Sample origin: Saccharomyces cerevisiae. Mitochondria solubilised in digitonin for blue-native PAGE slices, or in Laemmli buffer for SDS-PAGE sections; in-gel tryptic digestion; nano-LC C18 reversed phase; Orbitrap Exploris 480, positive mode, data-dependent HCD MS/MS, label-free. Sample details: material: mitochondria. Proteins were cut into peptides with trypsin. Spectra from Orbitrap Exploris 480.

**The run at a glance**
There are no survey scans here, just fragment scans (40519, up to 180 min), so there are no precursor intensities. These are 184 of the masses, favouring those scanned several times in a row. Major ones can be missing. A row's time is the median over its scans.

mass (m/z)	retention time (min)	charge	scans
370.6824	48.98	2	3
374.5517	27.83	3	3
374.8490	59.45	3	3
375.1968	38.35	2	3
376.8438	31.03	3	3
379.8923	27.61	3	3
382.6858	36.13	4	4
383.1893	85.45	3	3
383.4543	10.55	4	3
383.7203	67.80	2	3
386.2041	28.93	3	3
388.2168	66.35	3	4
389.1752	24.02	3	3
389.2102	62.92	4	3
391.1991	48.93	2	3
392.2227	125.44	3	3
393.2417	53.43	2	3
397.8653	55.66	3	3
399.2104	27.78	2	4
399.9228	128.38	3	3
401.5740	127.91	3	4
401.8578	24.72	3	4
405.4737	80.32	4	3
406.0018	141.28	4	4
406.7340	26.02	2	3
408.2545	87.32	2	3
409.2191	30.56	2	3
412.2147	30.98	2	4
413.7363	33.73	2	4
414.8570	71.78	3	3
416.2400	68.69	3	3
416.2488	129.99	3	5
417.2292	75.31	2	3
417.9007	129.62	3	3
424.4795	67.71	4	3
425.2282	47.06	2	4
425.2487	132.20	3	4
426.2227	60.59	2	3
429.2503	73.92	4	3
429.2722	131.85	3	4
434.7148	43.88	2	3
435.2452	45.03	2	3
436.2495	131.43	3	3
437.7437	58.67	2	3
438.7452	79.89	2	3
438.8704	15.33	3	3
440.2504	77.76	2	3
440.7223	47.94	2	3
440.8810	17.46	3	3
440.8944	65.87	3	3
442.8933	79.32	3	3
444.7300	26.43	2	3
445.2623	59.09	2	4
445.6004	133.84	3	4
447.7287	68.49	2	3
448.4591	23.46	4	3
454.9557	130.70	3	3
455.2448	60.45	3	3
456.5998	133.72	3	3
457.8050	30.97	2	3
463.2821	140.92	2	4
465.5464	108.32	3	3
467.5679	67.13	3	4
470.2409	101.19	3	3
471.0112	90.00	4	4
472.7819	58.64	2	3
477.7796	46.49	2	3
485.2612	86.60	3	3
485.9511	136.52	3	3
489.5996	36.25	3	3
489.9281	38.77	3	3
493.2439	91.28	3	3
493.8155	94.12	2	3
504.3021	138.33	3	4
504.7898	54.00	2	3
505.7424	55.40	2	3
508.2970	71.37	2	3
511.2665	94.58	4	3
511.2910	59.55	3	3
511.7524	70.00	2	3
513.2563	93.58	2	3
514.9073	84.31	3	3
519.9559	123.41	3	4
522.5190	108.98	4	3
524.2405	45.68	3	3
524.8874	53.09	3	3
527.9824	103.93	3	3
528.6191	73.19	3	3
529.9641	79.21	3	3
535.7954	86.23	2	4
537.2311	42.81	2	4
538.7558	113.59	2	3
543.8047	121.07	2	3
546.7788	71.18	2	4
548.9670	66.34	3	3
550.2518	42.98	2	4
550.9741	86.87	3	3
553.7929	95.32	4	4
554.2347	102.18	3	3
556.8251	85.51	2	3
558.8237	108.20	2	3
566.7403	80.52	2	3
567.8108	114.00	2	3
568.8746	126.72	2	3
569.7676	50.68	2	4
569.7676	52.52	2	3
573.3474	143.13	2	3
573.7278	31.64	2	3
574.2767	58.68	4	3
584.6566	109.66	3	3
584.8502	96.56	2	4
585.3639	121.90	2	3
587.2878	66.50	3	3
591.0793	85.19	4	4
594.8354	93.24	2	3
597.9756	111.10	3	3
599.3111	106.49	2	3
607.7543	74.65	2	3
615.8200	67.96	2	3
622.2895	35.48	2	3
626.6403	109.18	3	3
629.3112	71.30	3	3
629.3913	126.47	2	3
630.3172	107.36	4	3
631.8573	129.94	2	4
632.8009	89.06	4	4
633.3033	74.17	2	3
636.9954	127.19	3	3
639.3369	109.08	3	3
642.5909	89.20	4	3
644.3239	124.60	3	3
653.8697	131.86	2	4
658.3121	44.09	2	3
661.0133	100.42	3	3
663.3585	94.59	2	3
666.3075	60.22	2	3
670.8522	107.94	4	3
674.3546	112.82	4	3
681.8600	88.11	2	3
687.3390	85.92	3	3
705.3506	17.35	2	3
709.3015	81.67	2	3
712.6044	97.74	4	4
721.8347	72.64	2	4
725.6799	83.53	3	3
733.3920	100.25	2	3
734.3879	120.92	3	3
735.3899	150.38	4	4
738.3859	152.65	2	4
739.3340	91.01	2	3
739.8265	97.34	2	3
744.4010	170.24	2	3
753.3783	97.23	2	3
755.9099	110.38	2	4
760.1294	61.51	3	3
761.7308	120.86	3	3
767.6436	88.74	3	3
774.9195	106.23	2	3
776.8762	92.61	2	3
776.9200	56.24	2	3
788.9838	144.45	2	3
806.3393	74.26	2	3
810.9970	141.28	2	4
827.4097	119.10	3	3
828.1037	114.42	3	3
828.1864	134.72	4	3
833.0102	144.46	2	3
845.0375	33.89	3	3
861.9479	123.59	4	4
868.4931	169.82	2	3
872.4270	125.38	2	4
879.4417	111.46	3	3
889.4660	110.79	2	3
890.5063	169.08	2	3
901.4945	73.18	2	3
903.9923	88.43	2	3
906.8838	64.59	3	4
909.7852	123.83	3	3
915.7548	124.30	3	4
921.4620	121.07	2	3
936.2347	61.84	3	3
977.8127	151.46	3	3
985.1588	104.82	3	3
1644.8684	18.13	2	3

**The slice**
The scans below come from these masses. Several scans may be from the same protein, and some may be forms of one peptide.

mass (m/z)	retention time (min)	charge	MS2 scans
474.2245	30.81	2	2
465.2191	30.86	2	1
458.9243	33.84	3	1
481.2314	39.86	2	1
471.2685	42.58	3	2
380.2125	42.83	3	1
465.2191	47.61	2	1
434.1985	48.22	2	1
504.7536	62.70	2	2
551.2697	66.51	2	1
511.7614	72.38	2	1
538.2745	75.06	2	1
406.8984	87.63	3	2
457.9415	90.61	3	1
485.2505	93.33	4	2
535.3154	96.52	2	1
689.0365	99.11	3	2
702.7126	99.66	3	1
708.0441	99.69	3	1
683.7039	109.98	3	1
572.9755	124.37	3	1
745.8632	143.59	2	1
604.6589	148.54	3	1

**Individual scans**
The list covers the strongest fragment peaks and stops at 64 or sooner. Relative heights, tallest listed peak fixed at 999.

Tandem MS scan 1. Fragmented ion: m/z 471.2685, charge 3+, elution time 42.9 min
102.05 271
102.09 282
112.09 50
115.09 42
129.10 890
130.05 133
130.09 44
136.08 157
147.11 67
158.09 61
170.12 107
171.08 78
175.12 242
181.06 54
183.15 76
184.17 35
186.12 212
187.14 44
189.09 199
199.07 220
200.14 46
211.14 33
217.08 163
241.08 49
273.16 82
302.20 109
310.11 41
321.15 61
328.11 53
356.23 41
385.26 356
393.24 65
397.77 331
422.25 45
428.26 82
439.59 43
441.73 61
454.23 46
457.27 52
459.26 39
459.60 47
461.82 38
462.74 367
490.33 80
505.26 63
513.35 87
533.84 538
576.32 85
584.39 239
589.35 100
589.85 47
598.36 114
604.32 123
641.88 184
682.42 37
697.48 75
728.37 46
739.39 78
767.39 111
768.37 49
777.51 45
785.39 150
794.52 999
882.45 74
Call: (ac)-SSESGKPIAKPIR 99%
Peak identities:
- 102.05: a1
- 112.09: immonium R-17
- 130.05: b1
- 158.09: y1-17
- 175.12: y1
- 183.15: internal-PI-28
- 186.12: internal-GK
- 189.09: a2
- 199.07: b2-18
- 200.14: internal-AK
- 211.14: internal-PI
- 217.08: b2
- 273.16: internal-SGK
- 328.11: b3-18
- 356.23: y10^3
- 385.26: y3
- 397.77: y7^2
- 428.26: y12^3
- 461.82: y8^2
- 490.33: y9^2
- 513.35: y4
- 533.84: y10^2
- 584.39: y5
- 589.35: y11-18^2
- 589.85: y11-17^2
- 598.36: y11^2
- 641.88: y12^2
- 697.48: y6
- 794.52: y7

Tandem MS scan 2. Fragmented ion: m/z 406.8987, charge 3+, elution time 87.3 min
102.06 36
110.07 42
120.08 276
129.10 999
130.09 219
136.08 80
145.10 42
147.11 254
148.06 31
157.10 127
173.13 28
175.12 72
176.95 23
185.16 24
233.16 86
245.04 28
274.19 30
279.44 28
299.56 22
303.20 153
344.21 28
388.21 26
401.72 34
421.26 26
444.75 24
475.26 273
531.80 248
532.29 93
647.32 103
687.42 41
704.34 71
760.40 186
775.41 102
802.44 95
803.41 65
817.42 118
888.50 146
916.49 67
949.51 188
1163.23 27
Call: GVIFDRIN(deam)GVK 90%
Peak identities:
- 120.08: immonium F
- 129.10: a2
- 130.09: y1-17
- 147.11: y1
- 157.10: b2
- 303.20: y3
- 344.21: y6^2
- 401.72: y7^2
- 475.26: y8^2
- 531.80: y9^2
- 687.42: y6
- 802.44: y7
- 888.50: a8
- 916.49: b8
- 949.51: y8

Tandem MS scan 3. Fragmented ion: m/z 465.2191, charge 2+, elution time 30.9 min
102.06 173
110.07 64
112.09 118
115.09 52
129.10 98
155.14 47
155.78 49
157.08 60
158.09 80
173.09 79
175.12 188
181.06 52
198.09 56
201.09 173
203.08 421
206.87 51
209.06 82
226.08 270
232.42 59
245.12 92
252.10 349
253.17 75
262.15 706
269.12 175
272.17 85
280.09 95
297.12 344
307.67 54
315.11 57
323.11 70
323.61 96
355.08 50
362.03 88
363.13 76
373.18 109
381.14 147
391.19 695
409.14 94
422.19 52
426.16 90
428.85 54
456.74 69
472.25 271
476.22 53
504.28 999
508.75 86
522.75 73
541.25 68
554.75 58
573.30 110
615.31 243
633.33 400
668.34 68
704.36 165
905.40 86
Call: (pyro)-ENAELESR 75%
Peak identities:
- 102.06: immonium E
- 112.09: immonium R-17
- 158.09: y1-17
- 173.09: internal-AE-28
- 175.12: y1
- 198.09: a2
- 201.09: internal-AE
- 209.06: b2-17
- 226.08: b2
- 245.12: y2-17
- 262.15: y2
- 269.12: a3
- 280.09: b3-17
- 297.12: b3
- 373.18: y3-18
- 391.19: y3
- 409.14: b4-17
- 426.16: b4
- 504.28: y4
- 615.31: y5-18
- 633.33: y5
- 704.36: y6

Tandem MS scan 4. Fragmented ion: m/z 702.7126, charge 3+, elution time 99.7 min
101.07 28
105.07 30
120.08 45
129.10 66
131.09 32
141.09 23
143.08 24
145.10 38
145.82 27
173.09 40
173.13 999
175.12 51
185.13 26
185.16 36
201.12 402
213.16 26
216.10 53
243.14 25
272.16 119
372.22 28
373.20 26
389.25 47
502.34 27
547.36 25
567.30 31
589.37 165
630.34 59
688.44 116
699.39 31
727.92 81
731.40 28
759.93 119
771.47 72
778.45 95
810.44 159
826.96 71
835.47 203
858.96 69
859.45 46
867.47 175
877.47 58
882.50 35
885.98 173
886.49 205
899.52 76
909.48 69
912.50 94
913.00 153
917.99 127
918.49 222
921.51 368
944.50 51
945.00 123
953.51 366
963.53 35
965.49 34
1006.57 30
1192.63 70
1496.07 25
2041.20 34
Call: SIATNTGTK(cam)DLQMVSLTLR 45% or SIATNTGTKDLQM(cam)VSLTLR 15% or SIATNTGTKD(cam)LQMVSLTLR 10%
Peak identities under the best match:
- 101.07: immonium Q
- 145.10: internal-AT-28
- 173.09: internal-AT
- 173.13: a2
- 175.12: y1
- 201.12: b2
- 216.10: internal-TN
- 272.16: b3
- 372.22: y3-17
- 373.20: b4
- 389.25: y3
- 502.34: y4
- 589.37: y5
- 688.44: y6
- 731.40: y12^2
- 759.93: y13^2
- 810.44: y14^2
- 858.96: y15-17^2
- 859.45: b16^2
- 867.47: y15^2
- 909.48: y16-17^2
- 917.99: y16^2
- 918.49: y16^2+i
- 944.50: y17-18^2
- 945.00: y17-17^2
- 953.51: y17^2

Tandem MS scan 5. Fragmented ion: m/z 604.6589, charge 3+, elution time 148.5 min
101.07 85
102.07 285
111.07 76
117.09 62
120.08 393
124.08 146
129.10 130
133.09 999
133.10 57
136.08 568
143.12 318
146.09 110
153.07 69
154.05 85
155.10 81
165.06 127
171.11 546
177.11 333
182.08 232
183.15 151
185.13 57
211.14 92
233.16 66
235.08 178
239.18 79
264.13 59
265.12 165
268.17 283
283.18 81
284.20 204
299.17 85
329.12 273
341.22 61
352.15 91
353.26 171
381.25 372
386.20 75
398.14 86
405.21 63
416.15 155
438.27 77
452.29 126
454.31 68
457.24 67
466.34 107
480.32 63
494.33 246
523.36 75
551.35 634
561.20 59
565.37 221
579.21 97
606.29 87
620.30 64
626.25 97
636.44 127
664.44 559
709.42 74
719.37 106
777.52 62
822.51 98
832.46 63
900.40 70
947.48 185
Call: VALPIGIIASGIQYSM(ox)Y 99%
Peak identities:
- 101.07: immonium Q
- 136.08: immonium Y
- 143.12: a2
- 171.11: b2
- 182.08: y1
- 183.15: internal-LP-28
- 185.13: internal-AL
- 211.14: internal-LP
- 235.08: internal-SM(ox)
- 265.12: y2-64
- 268.17: internal-PIG
- 284.20: b3
- 299.17: internal-GIQ
- 329.12: y2
- 352.15: y3-64
- 353.26: a4
- 381.25: b4
- 386.20: internal-SGIQ
- 398.14: y3-18
- 405.21: internal-IQY
- 416.15: y3
- 466.34: a5
- 494.33: b5
- 523.36: a6
- 551.35: b6
- 561.20: y4-18
- 565.37: internal-PIGIIA
- 579.21: y4
- 636.44: a7
- 664.44: b7
- 777.52: b8

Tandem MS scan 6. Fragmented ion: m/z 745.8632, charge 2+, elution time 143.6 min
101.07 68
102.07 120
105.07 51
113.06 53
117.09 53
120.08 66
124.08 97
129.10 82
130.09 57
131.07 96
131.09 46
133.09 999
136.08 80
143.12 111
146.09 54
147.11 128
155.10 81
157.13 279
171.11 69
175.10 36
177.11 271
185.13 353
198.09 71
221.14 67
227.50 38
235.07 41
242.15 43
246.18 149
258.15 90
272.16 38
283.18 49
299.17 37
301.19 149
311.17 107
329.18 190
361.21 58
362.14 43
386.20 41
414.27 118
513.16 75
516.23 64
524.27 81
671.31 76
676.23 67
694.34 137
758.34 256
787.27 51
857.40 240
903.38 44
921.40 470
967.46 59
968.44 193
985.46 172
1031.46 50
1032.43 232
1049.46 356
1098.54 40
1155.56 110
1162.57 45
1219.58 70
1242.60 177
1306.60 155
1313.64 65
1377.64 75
Call: IASGIQYSM(ox)YDVK 99%
Peak identities:
- 101.07: immonium Q
- 129.10: y1-18
- 130.09: y1-17
- 136.08: immonium Y
- 143.12: internal-GI-28
- 147.11: y1
- 157.13: a2
- 171.11: internal-GI
- 185.13: b2
- 235.07: internal-SM(ox)
- 242.15: internal-IQ
- 246.18: y2
- 258.15: internal-SGI
- 272.16: b3
- 299.17: internal-GIQ
- 301.19: a4
- 311.17: b4-18
- 329.18: b4
- 361.21: y3
- 386.20: internal-SGIQ
- 516.23: y8-18^2
- 524.27: y4
- 671.31: y5
- 694.34: y6-64
- 758.34: y6
- 857.40: y7-64
- 903.38: y7-18
- 921.40: y7
- 967.46: b9
- 985.46: y8-64
- 1031.46: y8-18
- 1032.43: y8-17
- 1049.46: y8
- 1098.54: y9-64
- 1155.56: y10-64
- 1219.58: y10
- 1242.60: y11-64
- 1306.60: y11
- 1313.64: y12-64
- 1377.64: y12

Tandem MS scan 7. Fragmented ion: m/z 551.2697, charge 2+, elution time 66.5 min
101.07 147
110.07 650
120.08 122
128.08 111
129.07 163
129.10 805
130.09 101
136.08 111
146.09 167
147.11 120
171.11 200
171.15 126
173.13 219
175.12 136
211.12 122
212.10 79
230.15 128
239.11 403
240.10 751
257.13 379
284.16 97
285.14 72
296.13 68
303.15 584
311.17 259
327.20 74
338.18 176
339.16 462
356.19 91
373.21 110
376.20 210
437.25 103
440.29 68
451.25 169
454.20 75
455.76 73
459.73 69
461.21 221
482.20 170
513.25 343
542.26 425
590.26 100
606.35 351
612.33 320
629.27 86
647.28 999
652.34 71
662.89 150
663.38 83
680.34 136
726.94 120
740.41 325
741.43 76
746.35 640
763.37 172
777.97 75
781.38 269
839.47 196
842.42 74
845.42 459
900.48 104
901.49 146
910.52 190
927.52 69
Call: QQVVGEGTHF 99%
Peak identities:
- 101.07: a1
- 110.07: immonium H
- 120.08: immonium F
- 239.11: b2-18
- 240.10: b2-17
- 257.13: b2
- 285.14: y2-18
- 296.13: internal-GTH
- 303.15: y2
- 327.20: internal-QVV
- 338.18: b3-18
- 339.16: b3-17
- 356.19: b3
- 437.25: b4-18
- 459.73: b9-18^2
- 461.21: y4
- 542.26: precursor-18^2
- 590.26: y5
- 629.27: y6-18
- 647.28: y6
- 680.34: b7-18
- 746.35: y7
- 781.38: b8-18
- 845.42: y8

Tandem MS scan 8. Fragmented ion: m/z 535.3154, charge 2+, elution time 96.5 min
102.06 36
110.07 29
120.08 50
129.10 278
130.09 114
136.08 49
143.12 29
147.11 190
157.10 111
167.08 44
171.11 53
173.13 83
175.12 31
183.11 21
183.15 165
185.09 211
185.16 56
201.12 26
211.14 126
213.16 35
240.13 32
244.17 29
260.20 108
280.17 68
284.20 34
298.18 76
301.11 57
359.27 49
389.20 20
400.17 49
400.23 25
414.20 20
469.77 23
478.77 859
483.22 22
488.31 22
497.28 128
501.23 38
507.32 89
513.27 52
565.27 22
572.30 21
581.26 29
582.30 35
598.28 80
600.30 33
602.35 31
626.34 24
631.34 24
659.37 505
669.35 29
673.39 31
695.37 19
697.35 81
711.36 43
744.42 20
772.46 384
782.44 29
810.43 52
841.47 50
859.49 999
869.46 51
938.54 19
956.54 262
Call: LPSIGNEVLK 99%
Peak identities:
- 102.06: immonium E
- 129.10: y1-18
- 130.09: y1-17
- 143.12: internal-IG-28
- 147.11: y1
- 157.10: internal-PS-28
- 167.08: internal-PS-18
- 171.11: internal-IG
- 173.13: internal-SI-28
- 183.11: internal-SI-18
- 183.15: a2
- 185.09: internal-PS
- 185.16: internal-VL-28
- 201.12: internal-SI
- 211.14: b2
- 213.16: internal-VL
- 260.20: y2
- 280.17: b3-18
- 298.18: b3
- 301.11: internal-GNE
- 359.27: y3
- 414.20: internal-IGNE
- 469.77: y9-18^2
- 478.77: y9^2
- 488.31: y4
- 598.28: internal-PSIGNE
- 602.35: y5
- 659.37: y6
- 711.36: b7
- 772.46: y7
- 782.44: a8
- 810.43: b8
- 841.47: y8-18
- 859.49: y8
- 938.54: y9-18
- 956.54: y9

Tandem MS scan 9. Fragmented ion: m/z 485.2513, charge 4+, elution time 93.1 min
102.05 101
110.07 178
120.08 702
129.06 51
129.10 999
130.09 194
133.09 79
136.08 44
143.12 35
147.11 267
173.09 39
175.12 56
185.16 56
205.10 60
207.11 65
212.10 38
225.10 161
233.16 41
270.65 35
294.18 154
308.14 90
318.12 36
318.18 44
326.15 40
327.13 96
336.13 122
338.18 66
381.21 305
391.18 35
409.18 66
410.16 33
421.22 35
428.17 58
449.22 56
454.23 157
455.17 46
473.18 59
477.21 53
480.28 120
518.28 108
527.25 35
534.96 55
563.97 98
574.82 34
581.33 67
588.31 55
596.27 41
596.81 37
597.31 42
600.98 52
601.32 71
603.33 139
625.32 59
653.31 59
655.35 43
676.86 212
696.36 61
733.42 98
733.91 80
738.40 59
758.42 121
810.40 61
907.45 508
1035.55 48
Call: M(ox)TSHLFGLKPNDTVSFK 99%
Peak identities:
- 110.07: immonium H
- 120.08: immonium F
- 129.10: y1-18
- 130.09: y1-17
- 147.11: y1
- 205.10: internal-FG
- 212.10: internal-PN
- 225.10: internal-SH
- 294.18: y2
- 308.14: internal-TSH-18
- 318.18: internal-LFG
- 326.15: internal-TSH
- 327.13: internal-PND
- 338.18: internal-SHL
- 381.21: y3
- 409.18: b4-64
- 454.23: y8^2
- 455.17: b4-18
- 473.18: b4
- 480.28: y4
- 518.28: y9^2
- 534.96: y14^3
- 563.97: y15^3
- 574.82: y10^2
- 581.33: y5
- 603.33: y11^2
- 676.86: y12^2
- 696.36: y6
- 810.40: y7
- 907.45: y8
- 1035.55: y9

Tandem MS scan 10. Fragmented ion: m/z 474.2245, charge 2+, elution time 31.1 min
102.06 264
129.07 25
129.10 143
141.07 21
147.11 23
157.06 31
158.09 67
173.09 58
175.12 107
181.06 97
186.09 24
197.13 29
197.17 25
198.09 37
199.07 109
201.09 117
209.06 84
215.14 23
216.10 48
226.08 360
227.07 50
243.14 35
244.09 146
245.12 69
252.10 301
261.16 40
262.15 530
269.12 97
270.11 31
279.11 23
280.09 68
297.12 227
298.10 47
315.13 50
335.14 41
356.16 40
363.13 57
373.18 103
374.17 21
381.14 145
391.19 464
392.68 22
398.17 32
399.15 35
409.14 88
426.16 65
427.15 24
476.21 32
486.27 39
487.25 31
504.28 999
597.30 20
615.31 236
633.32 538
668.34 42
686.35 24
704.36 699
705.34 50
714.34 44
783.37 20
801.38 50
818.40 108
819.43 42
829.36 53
Call: ENAELESR 99%
Peak identities:
- 102.06: a1
- 158.09: y1-17
- 173.09: internal-AE-28
- 175.12: y1
- 186.09: internal-NA
- 201.09: internal-AE
- 215.14: internal-EL-28
- 216.10: a2
- 226.08: b2-18
- 227.07: b2-17
- 243.14: internal-EL
- 244.09: b2
- 245.12: y2-17
- 262.15: y2
- 297.12: b3-18
- 298.10: b3-17
- 315.13: b3
- 373.18: y3-18
- 374.17: y3-17
- 391.19: y3
- 426.16: b4-18
- 486.27: y4-18
- 487.25: y4-17
- 504.28: y4
- 615.31: y5-18
- 633.32: y5
- 686.35: y6-18
- 704.36: y6
- 801.38: y7-17
- 818.40: y7

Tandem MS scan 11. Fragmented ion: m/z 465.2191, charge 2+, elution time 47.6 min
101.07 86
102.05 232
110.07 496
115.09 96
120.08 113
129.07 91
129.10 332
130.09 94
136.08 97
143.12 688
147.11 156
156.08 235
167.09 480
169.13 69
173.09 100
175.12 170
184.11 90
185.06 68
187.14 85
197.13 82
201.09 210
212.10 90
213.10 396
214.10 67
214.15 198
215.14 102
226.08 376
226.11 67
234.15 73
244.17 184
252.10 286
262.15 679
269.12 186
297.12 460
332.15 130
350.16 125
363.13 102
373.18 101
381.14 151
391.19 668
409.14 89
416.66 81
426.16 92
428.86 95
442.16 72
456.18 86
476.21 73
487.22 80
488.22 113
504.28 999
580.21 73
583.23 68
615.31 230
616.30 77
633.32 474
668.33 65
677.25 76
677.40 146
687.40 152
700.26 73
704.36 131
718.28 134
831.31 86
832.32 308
Compared with scan 10, the neutral mass is about 18.01 Da lighter. Recurring here: that scan's y1, y2, y3, y4, y5 and y6. Shifted by that mass: that scan's b2 to 226.08, b3 to 297.12.
Call: (pyro)-ENAELESR 75%
Peak identities:
- 102.05: immonium E
- 175.12: y1
- 226.08: b2
- 262.15: y2
- 269.12: a3
- 297.12: b3
- 373.18: y3-18
- 391.19: y3
- 409.14: b4-17
- 426.16: b4
- 504.28: y4
- 615.31: y5-18
- 616.30: y5-17
- 633.32: y5
- 704.36: y6

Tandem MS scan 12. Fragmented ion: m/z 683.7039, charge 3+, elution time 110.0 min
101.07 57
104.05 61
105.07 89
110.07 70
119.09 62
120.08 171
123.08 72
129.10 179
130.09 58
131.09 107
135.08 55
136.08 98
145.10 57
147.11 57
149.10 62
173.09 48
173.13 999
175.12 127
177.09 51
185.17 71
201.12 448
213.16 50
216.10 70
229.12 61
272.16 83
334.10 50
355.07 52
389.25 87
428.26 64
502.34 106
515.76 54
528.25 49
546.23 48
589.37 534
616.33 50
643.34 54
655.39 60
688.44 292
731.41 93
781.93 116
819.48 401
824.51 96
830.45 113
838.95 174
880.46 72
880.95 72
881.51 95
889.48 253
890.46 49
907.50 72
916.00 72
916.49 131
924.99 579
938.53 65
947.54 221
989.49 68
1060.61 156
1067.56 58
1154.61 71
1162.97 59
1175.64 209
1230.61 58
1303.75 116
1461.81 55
Call: SIATNTGTKDLQMVSLTLR 99%
Peak identities:
- 101.07: immonium Q
- 104.05: immonium M
- 145.10: internal-AT-28
- 173.09: internal-AT
- 173.13: a2
- 175.12: y1
- 201.12: b2
- 216.10: internal-TN
- 229.12: internal-DL
- 272.16: b3
- 389.25: y3
- 502.34: y4
- 589.37: y5
- 688.44: y6
- 731.41: y13^2
- 781.93: y14^2
- 819.48: y7
- 830.45: y15-17^2
- 838.95: y15^2
- 880.46: y16-18^2
- 880.95: y16-17^2
- 889.48: y16^2
- 916.00: y17-18^2
- 916.49: y17-17^2
- 924.99: y17^2
- 947.54: y8
- 989.49: b10
- 1060.61: y9
- 1175.64: y10
- 1303.75: y11
- 1461.81: y13

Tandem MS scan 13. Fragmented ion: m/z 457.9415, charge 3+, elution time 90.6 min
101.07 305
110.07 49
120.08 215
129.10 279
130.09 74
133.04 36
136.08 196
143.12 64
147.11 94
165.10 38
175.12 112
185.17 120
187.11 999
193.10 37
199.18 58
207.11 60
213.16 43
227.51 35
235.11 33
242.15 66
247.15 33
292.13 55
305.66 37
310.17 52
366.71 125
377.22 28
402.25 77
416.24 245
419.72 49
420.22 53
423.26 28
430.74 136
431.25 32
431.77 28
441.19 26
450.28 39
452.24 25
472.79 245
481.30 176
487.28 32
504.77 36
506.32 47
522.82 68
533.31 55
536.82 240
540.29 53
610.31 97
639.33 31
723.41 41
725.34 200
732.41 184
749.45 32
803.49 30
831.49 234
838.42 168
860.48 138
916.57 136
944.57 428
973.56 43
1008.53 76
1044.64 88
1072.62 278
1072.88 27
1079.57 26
Call: VLHRPEVLQLPA 99%
Peak identities:
- 101.07: immonium Q
- 110.07: immonium H
- 185.17: a2
- 187.11: y2
- 213.16: b2
- 242.15: internal-LQ
- 366.71: b6^2
- 416.24: b7^2
- 472.79: b8^2
- 506.32: b4
- 536.82: b9^2
- 732.41: b6
- 803.49: a7
- 831.49: b7
- 916.57: a8
- 944.57: b8
- 1044.64: a9
- 1072.62: b9

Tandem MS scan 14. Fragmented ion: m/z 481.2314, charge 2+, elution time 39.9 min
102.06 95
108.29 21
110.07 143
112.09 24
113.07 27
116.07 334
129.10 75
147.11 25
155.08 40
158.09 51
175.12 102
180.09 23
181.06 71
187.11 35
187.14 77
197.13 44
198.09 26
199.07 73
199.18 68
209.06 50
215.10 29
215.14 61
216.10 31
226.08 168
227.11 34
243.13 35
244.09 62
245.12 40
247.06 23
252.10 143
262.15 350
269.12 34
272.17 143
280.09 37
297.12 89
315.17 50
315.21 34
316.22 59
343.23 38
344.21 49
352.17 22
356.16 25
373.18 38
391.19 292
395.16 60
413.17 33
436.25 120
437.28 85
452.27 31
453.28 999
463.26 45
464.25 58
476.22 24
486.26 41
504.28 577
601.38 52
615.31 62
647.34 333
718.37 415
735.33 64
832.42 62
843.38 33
Compared with scan 10, this peptide measures about 14.01 Da heavier. Recurring here: that scan's b2, y1, y2, y3 and y4. Shifted by that mass: that scan's y5 to 647.34, y6 to 718.37, y7 to 832.42.
Call: ENAE(me)LESR 90%
Peak identities:
- 102.06: a1
- 112.09: immonium R-17
- 158.09: y1-17
- 175.12: y1
- 187.11: internal-AE(me)-28
- 215.10: internal-AE(me)
- 215.14: internal-LE-28
- 216.10: a2
- 226.08: b2-18
- 243.13: internal-LE
- 244.09: b2
- 245.12: y2-17
- 262.15: y2
- 297.12: b3-18
- 315.17: y5-18^2
- 373.18: y3-18
- 391.19: y3
- 486.26: y4-18
- 504.28: y4
- 647.34: y5
- 718.37: y6
- 832.42: y7

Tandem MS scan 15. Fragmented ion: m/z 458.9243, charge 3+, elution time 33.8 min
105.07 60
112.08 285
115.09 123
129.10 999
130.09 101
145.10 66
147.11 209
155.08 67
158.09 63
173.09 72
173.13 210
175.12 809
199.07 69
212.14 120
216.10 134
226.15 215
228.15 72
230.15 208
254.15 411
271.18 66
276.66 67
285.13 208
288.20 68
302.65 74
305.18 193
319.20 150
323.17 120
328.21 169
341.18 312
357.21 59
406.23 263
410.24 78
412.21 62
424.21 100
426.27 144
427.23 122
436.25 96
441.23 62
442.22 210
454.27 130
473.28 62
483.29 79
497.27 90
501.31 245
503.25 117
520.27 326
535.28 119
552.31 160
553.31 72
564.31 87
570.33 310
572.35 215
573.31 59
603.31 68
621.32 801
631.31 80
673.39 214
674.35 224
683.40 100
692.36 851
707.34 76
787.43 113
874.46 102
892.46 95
Call: TKPK(fo)SIATNTGTK 85%
Peak identities:
- 129.10: y1-18
- 130.09: y1-17
- 145.10: internal-AT-28
- 147.11: y1
- 155.08: internal-AT-18
- 173.09: internal-AT
- 212.14: b2-18
- 216.10: internal-TN
- 226.15: internal-KP
- 230.15: b2
- 254.15: internal-PK(fo)
- 276.66: b5-18^2
- 302.65: y6-17^2
- 305.18: y3
- 323.17: internal-PK(fo)S-18
- 341.18: internal-PK(fo)S
- 357.21: internal-K(fo)SI
- 406.23: y4
- 454.27: internal-PK(fo)SI
- 483.29: b4
- 503.25: y5-17
- 520.27: y5
- 552.31: b5-18
- 564.31: b11^2
- 570.33: b5
- 573.31: y11^2
- 603.31: y6-18
- 621.32: y6
- 674.35: y7-18
- 683.40: b6
- 692.36: y7
- 787.43: y8-18
- 874.46: y9-18
- 892.46: y9

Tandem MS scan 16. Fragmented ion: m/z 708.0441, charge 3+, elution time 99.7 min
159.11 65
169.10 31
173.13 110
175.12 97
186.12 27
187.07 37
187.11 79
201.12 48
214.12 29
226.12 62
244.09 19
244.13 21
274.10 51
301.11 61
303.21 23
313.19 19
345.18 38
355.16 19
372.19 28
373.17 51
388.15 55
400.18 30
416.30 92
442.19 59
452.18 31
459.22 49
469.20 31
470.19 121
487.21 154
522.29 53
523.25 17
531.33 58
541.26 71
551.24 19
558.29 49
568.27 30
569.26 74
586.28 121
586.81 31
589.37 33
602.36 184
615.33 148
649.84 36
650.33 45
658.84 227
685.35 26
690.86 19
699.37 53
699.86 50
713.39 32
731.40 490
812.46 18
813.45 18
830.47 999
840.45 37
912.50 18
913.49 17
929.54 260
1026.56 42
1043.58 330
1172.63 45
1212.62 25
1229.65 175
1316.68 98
Call: none found

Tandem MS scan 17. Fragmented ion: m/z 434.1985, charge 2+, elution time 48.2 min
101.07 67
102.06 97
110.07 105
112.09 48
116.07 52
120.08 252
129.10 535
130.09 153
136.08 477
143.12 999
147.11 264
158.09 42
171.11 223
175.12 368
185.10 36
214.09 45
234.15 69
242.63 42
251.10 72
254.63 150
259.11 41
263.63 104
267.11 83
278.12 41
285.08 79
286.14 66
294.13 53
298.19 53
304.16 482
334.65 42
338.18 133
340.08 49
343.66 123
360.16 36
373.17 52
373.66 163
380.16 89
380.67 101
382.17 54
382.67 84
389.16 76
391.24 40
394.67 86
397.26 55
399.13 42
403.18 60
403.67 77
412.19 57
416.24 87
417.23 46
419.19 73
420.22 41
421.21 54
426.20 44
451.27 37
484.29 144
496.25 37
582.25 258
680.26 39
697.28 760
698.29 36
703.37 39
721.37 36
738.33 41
Call: GLDYDER 90%
Peak identities:
- 102.06: immonium E
- 112.09: immonium R-17
- 136.08: immonium Y
- 143.12: a2
- 158.09: y1-17
- 171.11: b2
- 175.12: y1
- 286.14: b3
- 304.16: y2
- 419.19: y3
- 582.25: y4
- 680.26: y5-17
- 697.28: y5

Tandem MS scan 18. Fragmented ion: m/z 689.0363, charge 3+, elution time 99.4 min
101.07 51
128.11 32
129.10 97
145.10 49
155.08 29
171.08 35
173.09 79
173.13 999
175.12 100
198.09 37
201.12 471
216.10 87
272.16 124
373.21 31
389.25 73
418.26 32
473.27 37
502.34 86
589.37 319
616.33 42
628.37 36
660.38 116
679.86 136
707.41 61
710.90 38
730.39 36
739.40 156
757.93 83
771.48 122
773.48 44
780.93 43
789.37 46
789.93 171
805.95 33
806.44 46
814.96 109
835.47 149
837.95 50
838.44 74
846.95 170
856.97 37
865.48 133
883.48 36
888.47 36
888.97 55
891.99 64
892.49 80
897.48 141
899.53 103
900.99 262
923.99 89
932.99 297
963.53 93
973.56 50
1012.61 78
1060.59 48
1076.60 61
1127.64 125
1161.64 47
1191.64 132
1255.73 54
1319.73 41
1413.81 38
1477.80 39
Against scan 12, the neutral mass is about 16.00 Da heavier. The peaks in common include that scan's b2, b3, y1, y3, y4 and y5. Shifted by that mass: that scan's y7 to 835.47, y8 to 963.53, y9 to 1076.60, y10 to 1191.64, y11 to 1319.73.
Call: SIATNTGTKDLQM(ox)VSLTLR 99%
Peak identities:
- 101.07: immonium Q
- 145.10: internal-AT-28
- 155.08: internal-AT-18
- 173.09: internal-AT
- 173.13: a2
- 175.12: y1
- 198.09: internal-TN-18
- 201.12: b2
- 216.10: internal-TN
- 272.16: b3
- 373.21: b4
- 389.25: y3
- 473.27: y8-18^2
- 502.34: y4
- 589.37: y5
- 628.37: y11-64^2
- 660.38: y11^2
- 707.41: y13-64^2
- 710.90: y12^2
- 730.39: y13-18^2
- 739.40: y13^2
- 757.93: y14-64^2
- 771.48: y7-64
- 780.93: y14-18^2
- 789.93: y14^2
- 814.96: y15-64^2
- 835.47: y7
- 837.95: y15-18^2
- 838.44: y15-17^2
- 846.95: y15^2
- 865.48: y16-64^2
- 888.47: y16-18^2
- 888.97: y16-17^2
- 897.48: y16^2
- 899.53: y8-64
- 900.99: y17-64^2
- 923.99: y17-18^2
- 932.99: y17^2
- 963.53: y8
- 1012.61: y9-64
- 1076.60: y9
- 1127.64: y10-64
- 1191.64: y10
- 1255.73: y11-64
- 1319.73: y11
- 1413.81: y13-64
- 1477.80: y13

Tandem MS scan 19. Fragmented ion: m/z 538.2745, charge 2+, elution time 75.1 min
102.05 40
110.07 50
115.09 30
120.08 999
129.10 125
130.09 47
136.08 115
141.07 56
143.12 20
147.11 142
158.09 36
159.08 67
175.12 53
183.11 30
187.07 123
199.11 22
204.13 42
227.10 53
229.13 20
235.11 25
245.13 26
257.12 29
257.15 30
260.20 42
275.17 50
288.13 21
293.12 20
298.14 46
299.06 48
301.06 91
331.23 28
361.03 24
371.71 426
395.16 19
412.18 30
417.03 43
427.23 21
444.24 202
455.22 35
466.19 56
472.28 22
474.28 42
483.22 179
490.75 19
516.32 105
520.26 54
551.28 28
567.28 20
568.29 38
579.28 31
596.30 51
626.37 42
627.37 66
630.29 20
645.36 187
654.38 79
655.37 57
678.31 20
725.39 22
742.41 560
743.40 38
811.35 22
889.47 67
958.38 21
Call: ADFPEANAIK 99%
Peak identities:
- 102.05: immonium E
- 120.08: immonium F
- 129.10: y1-18
- 130.09: y1-17
- 147.11: y1
- 159.08: a2
- 187.07: b2
- 199.11: internal-PE-28
- 227.10: internal-PE
- 245.13: internal-FP
- 260.20: y2
- 298.14: internal-PEA
- 331.23: y3
- 371.71: y7^2
- 483.22: internal-PEANA
- 516.32: y5
- 596.30: internal-PEANAI
- 645.36: y6
- 725.39: y7-17
- 742.41: y7
- 889.47: y8

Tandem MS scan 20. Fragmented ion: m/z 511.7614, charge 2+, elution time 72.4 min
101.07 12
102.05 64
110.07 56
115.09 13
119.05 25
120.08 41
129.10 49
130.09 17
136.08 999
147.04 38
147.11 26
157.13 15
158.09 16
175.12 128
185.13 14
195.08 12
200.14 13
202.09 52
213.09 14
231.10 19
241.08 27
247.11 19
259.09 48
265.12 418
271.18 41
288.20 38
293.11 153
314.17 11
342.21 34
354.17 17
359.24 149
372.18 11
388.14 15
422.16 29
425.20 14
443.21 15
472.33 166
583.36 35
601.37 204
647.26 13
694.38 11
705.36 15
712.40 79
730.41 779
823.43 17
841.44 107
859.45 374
Call: YEEE(me)VALR 25%
Peak identities:
- 102.05: immonium E
- 136.08: immonium Y
- 157.13: internal-AL-28
- 158.09: y1-17
- 175.12: y1
- 185.13: internal-AL
- 231.10: internal-EE-28
- 241.08: internal-EE-18
- 259.09: internal-EE
- 265.12: a2
- 271.18: y2-17
- 288.20: y2
- 293.11: b2
- 314.17: internal-E(me)VA
- 342.21: y3-17
- 359.24: y3
- 422.16: b3
- 443.21: internal-EE(me)VA
- 583.36: y5-18
- 601.37: y5
- 712.40: y6-18
- 730.41: y6
- 841.44: y7-18
- 859.45: y7

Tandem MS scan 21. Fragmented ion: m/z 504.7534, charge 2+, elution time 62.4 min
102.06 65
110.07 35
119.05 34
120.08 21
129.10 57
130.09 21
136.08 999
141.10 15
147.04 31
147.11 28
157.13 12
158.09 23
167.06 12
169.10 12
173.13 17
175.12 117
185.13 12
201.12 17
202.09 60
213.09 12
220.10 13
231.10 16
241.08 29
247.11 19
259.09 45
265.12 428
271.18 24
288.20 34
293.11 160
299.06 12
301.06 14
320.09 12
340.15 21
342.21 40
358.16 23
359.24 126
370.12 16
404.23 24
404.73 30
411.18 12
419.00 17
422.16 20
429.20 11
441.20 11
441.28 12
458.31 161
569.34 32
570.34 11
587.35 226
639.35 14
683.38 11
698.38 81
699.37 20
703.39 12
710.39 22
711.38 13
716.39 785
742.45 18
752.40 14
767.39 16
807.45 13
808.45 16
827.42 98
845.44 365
Call: YEEEVALR 99%
Peak identities:
- 102.06: immonium E
- 136.08: immonium Y
- 157.13: internal-AL-28
- 158.09: y1-17
- 175.12: y1
- 185.13: internal-AL
- 231.10: internal-EE-28
- 241.08: internal-EE-18
- 259.09: internal-EE
- 265.12: a2
- 271.18: y2-17
- 288.20: y2
- 293.11: b2
- 340.15: internal-EEV-18
- 342.21: y3-17
- 358.16: internal-EEV
- 359.24: y3
- 422.16: b3
- 429.20: internal-EEVA
- 441.28: y4-17
- 458.31: y4
- 569.34: y5-18
- 587.35: y5
- 698.38: y6-18
- 699.37: y6-17
- 716.39: y6
- 827.42: y7-18
- 845.44: y7

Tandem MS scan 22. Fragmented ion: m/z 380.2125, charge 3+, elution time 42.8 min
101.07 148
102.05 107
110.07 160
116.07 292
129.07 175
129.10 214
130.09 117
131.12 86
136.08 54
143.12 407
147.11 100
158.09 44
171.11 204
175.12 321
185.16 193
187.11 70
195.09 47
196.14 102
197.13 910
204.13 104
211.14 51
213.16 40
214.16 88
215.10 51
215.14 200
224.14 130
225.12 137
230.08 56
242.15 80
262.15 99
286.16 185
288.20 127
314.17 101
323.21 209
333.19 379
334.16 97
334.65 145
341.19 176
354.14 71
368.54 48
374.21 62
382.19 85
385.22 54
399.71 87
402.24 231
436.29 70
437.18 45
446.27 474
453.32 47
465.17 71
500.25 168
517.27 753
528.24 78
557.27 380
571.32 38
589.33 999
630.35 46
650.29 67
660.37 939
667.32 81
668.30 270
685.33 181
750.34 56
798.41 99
Call: QLVLQSEHGK 99%
Peak identities:
- 101.07: a1
- 102.05: immonium E
- 110.07: immonium H
- 129.10: y1-18
- 130.09: y1-17
- 147.11: y1
- 187.11: y2-17
- 204.13: y2
- 214.16: a2
- 224.14: b2-18
- 225.12: b2-17
- 242.15: b2
- 323.21: b3-18
- 334.16: y6-18^2
- 334.65: y6-17^2
- 341.19: y3
- 354.14: internal-SEH
- 374.21: precursor-18^3
- 399.71: y7^2
- 436.29: b4-18
- 557.27: y5
- 667.32: y6-18
- 668.30: y6-17
- 685.33: y6
- 798.41: y7

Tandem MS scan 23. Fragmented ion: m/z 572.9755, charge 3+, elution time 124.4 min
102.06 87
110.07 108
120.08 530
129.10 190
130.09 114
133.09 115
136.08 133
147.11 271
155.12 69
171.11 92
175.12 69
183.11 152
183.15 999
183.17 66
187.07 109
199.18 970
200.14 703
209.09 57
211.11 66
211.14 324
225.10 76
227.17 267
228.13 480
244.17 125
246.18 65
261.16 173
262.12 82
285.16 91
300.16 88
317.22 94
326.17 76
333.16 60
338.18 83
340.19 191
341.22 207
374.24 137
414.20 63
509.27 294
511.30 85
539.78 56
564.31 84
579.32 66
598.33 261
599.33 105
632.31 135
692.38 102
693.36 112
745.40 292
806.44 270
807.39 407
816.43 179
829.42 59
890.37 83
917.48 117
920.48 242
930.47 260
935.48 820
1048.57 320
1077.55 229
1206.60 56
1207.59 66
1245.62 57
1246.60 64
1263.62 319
Call: IINLGEFNAFSHLNK 99%
Peak identities:
- 102.06: immonium E
- 110.07: immonium H
- 120.08: immonium F
- 129.10: y1-18
- 130.09: y1-17
- 147.11: y1
- 199.18: a2
- 227.17: b2
- 261.16: y2
- 285.16: internal-NLG
- 300.16: internal-LGE
- 333.16: internal-FNA
- 338.18: internal-SHL
- 341.22: b3
- 374.24: y3
- 414.20: internal-NLGE
- 511.30: y4
- 598.33: y5
- 632.31: y11^2
- 745.40: y6
- 816.43: y7
- 930.47: y8
- 1077.55: y9
- 1206.60: b11
- 1246.60: y11-17
- 1263.62: y11

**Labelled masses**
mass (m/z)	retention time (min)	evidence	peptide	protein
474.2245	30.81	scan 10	ENAELESR	-
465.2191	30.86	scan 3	(pyro)-ENAELESR (uncertain)	-
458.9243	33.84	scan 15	TKPK(fo)SIATNTGTK	PHB1
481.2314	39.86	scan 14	ENAE(me)LESR	-
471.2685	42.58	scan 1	(ac)-SSESGKPIAKPIR	TIM54
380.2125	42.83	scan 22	QLVLQSEHGK	MSD1
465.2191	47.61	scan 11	(pyro)-ENAELESR (uncertain)	-
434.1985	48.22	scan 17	GLDYDER	PHB1
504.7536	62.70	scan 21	YEEEVALR	-
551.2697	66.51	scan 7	QQVVGEGTHF	PHB1
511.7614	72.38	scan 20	YEEE(me)VALR (only a guess)	-
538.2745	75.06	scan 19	ADFPEANAIK	MSD1
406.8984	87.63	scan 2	GVIFDRIN(deam)GVK	PHB1
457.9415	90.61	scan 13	VLHRPEVLQLPA	PHB1
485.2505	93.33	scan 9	M(ox)TSHLFGLKPNDTVSFK	MCR1
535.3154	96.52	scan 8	LPSIGNEVLK	PHB1
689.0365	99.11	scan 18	SIATNTGTKDLQM(ox)VSLTLR	PHB1
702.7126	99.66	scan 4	SIATNTGTK(cam)DLQMVSLTLR (only a guess)	PHB1, if the peptide is right
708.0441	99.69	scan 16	unlabelled	-
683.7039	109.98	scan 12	SIATNTGTKDLQMVSLTLR	PHB1
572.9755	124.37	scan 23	IINLGEFNAFSHLNK	MSD1
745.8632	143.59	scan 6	IASGIQYSM(ox)YDVK	PHB1
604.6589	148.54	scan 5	VALPIGIIASGIQYSM(ox)Y	PHB1

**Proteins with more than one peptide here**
- Scans 2, 5, 6, 7, 8, 12, 13, 15, 17 and 18: 9 peptides of Prohibitin-1 (PHB1, P40961). These scans cover residues 14-33, 38-58, 73-107, 113-119 and 121-130 of its 287 residues. Scan 4 may belong here too.
- Scans 19, 22 and 23: 3 peptides of Aspartate--tRNA ligase, mitochondrial (MSD1, P15179). These scans cover residues 17-26, 343-357 and 461-470 of its 658 residues.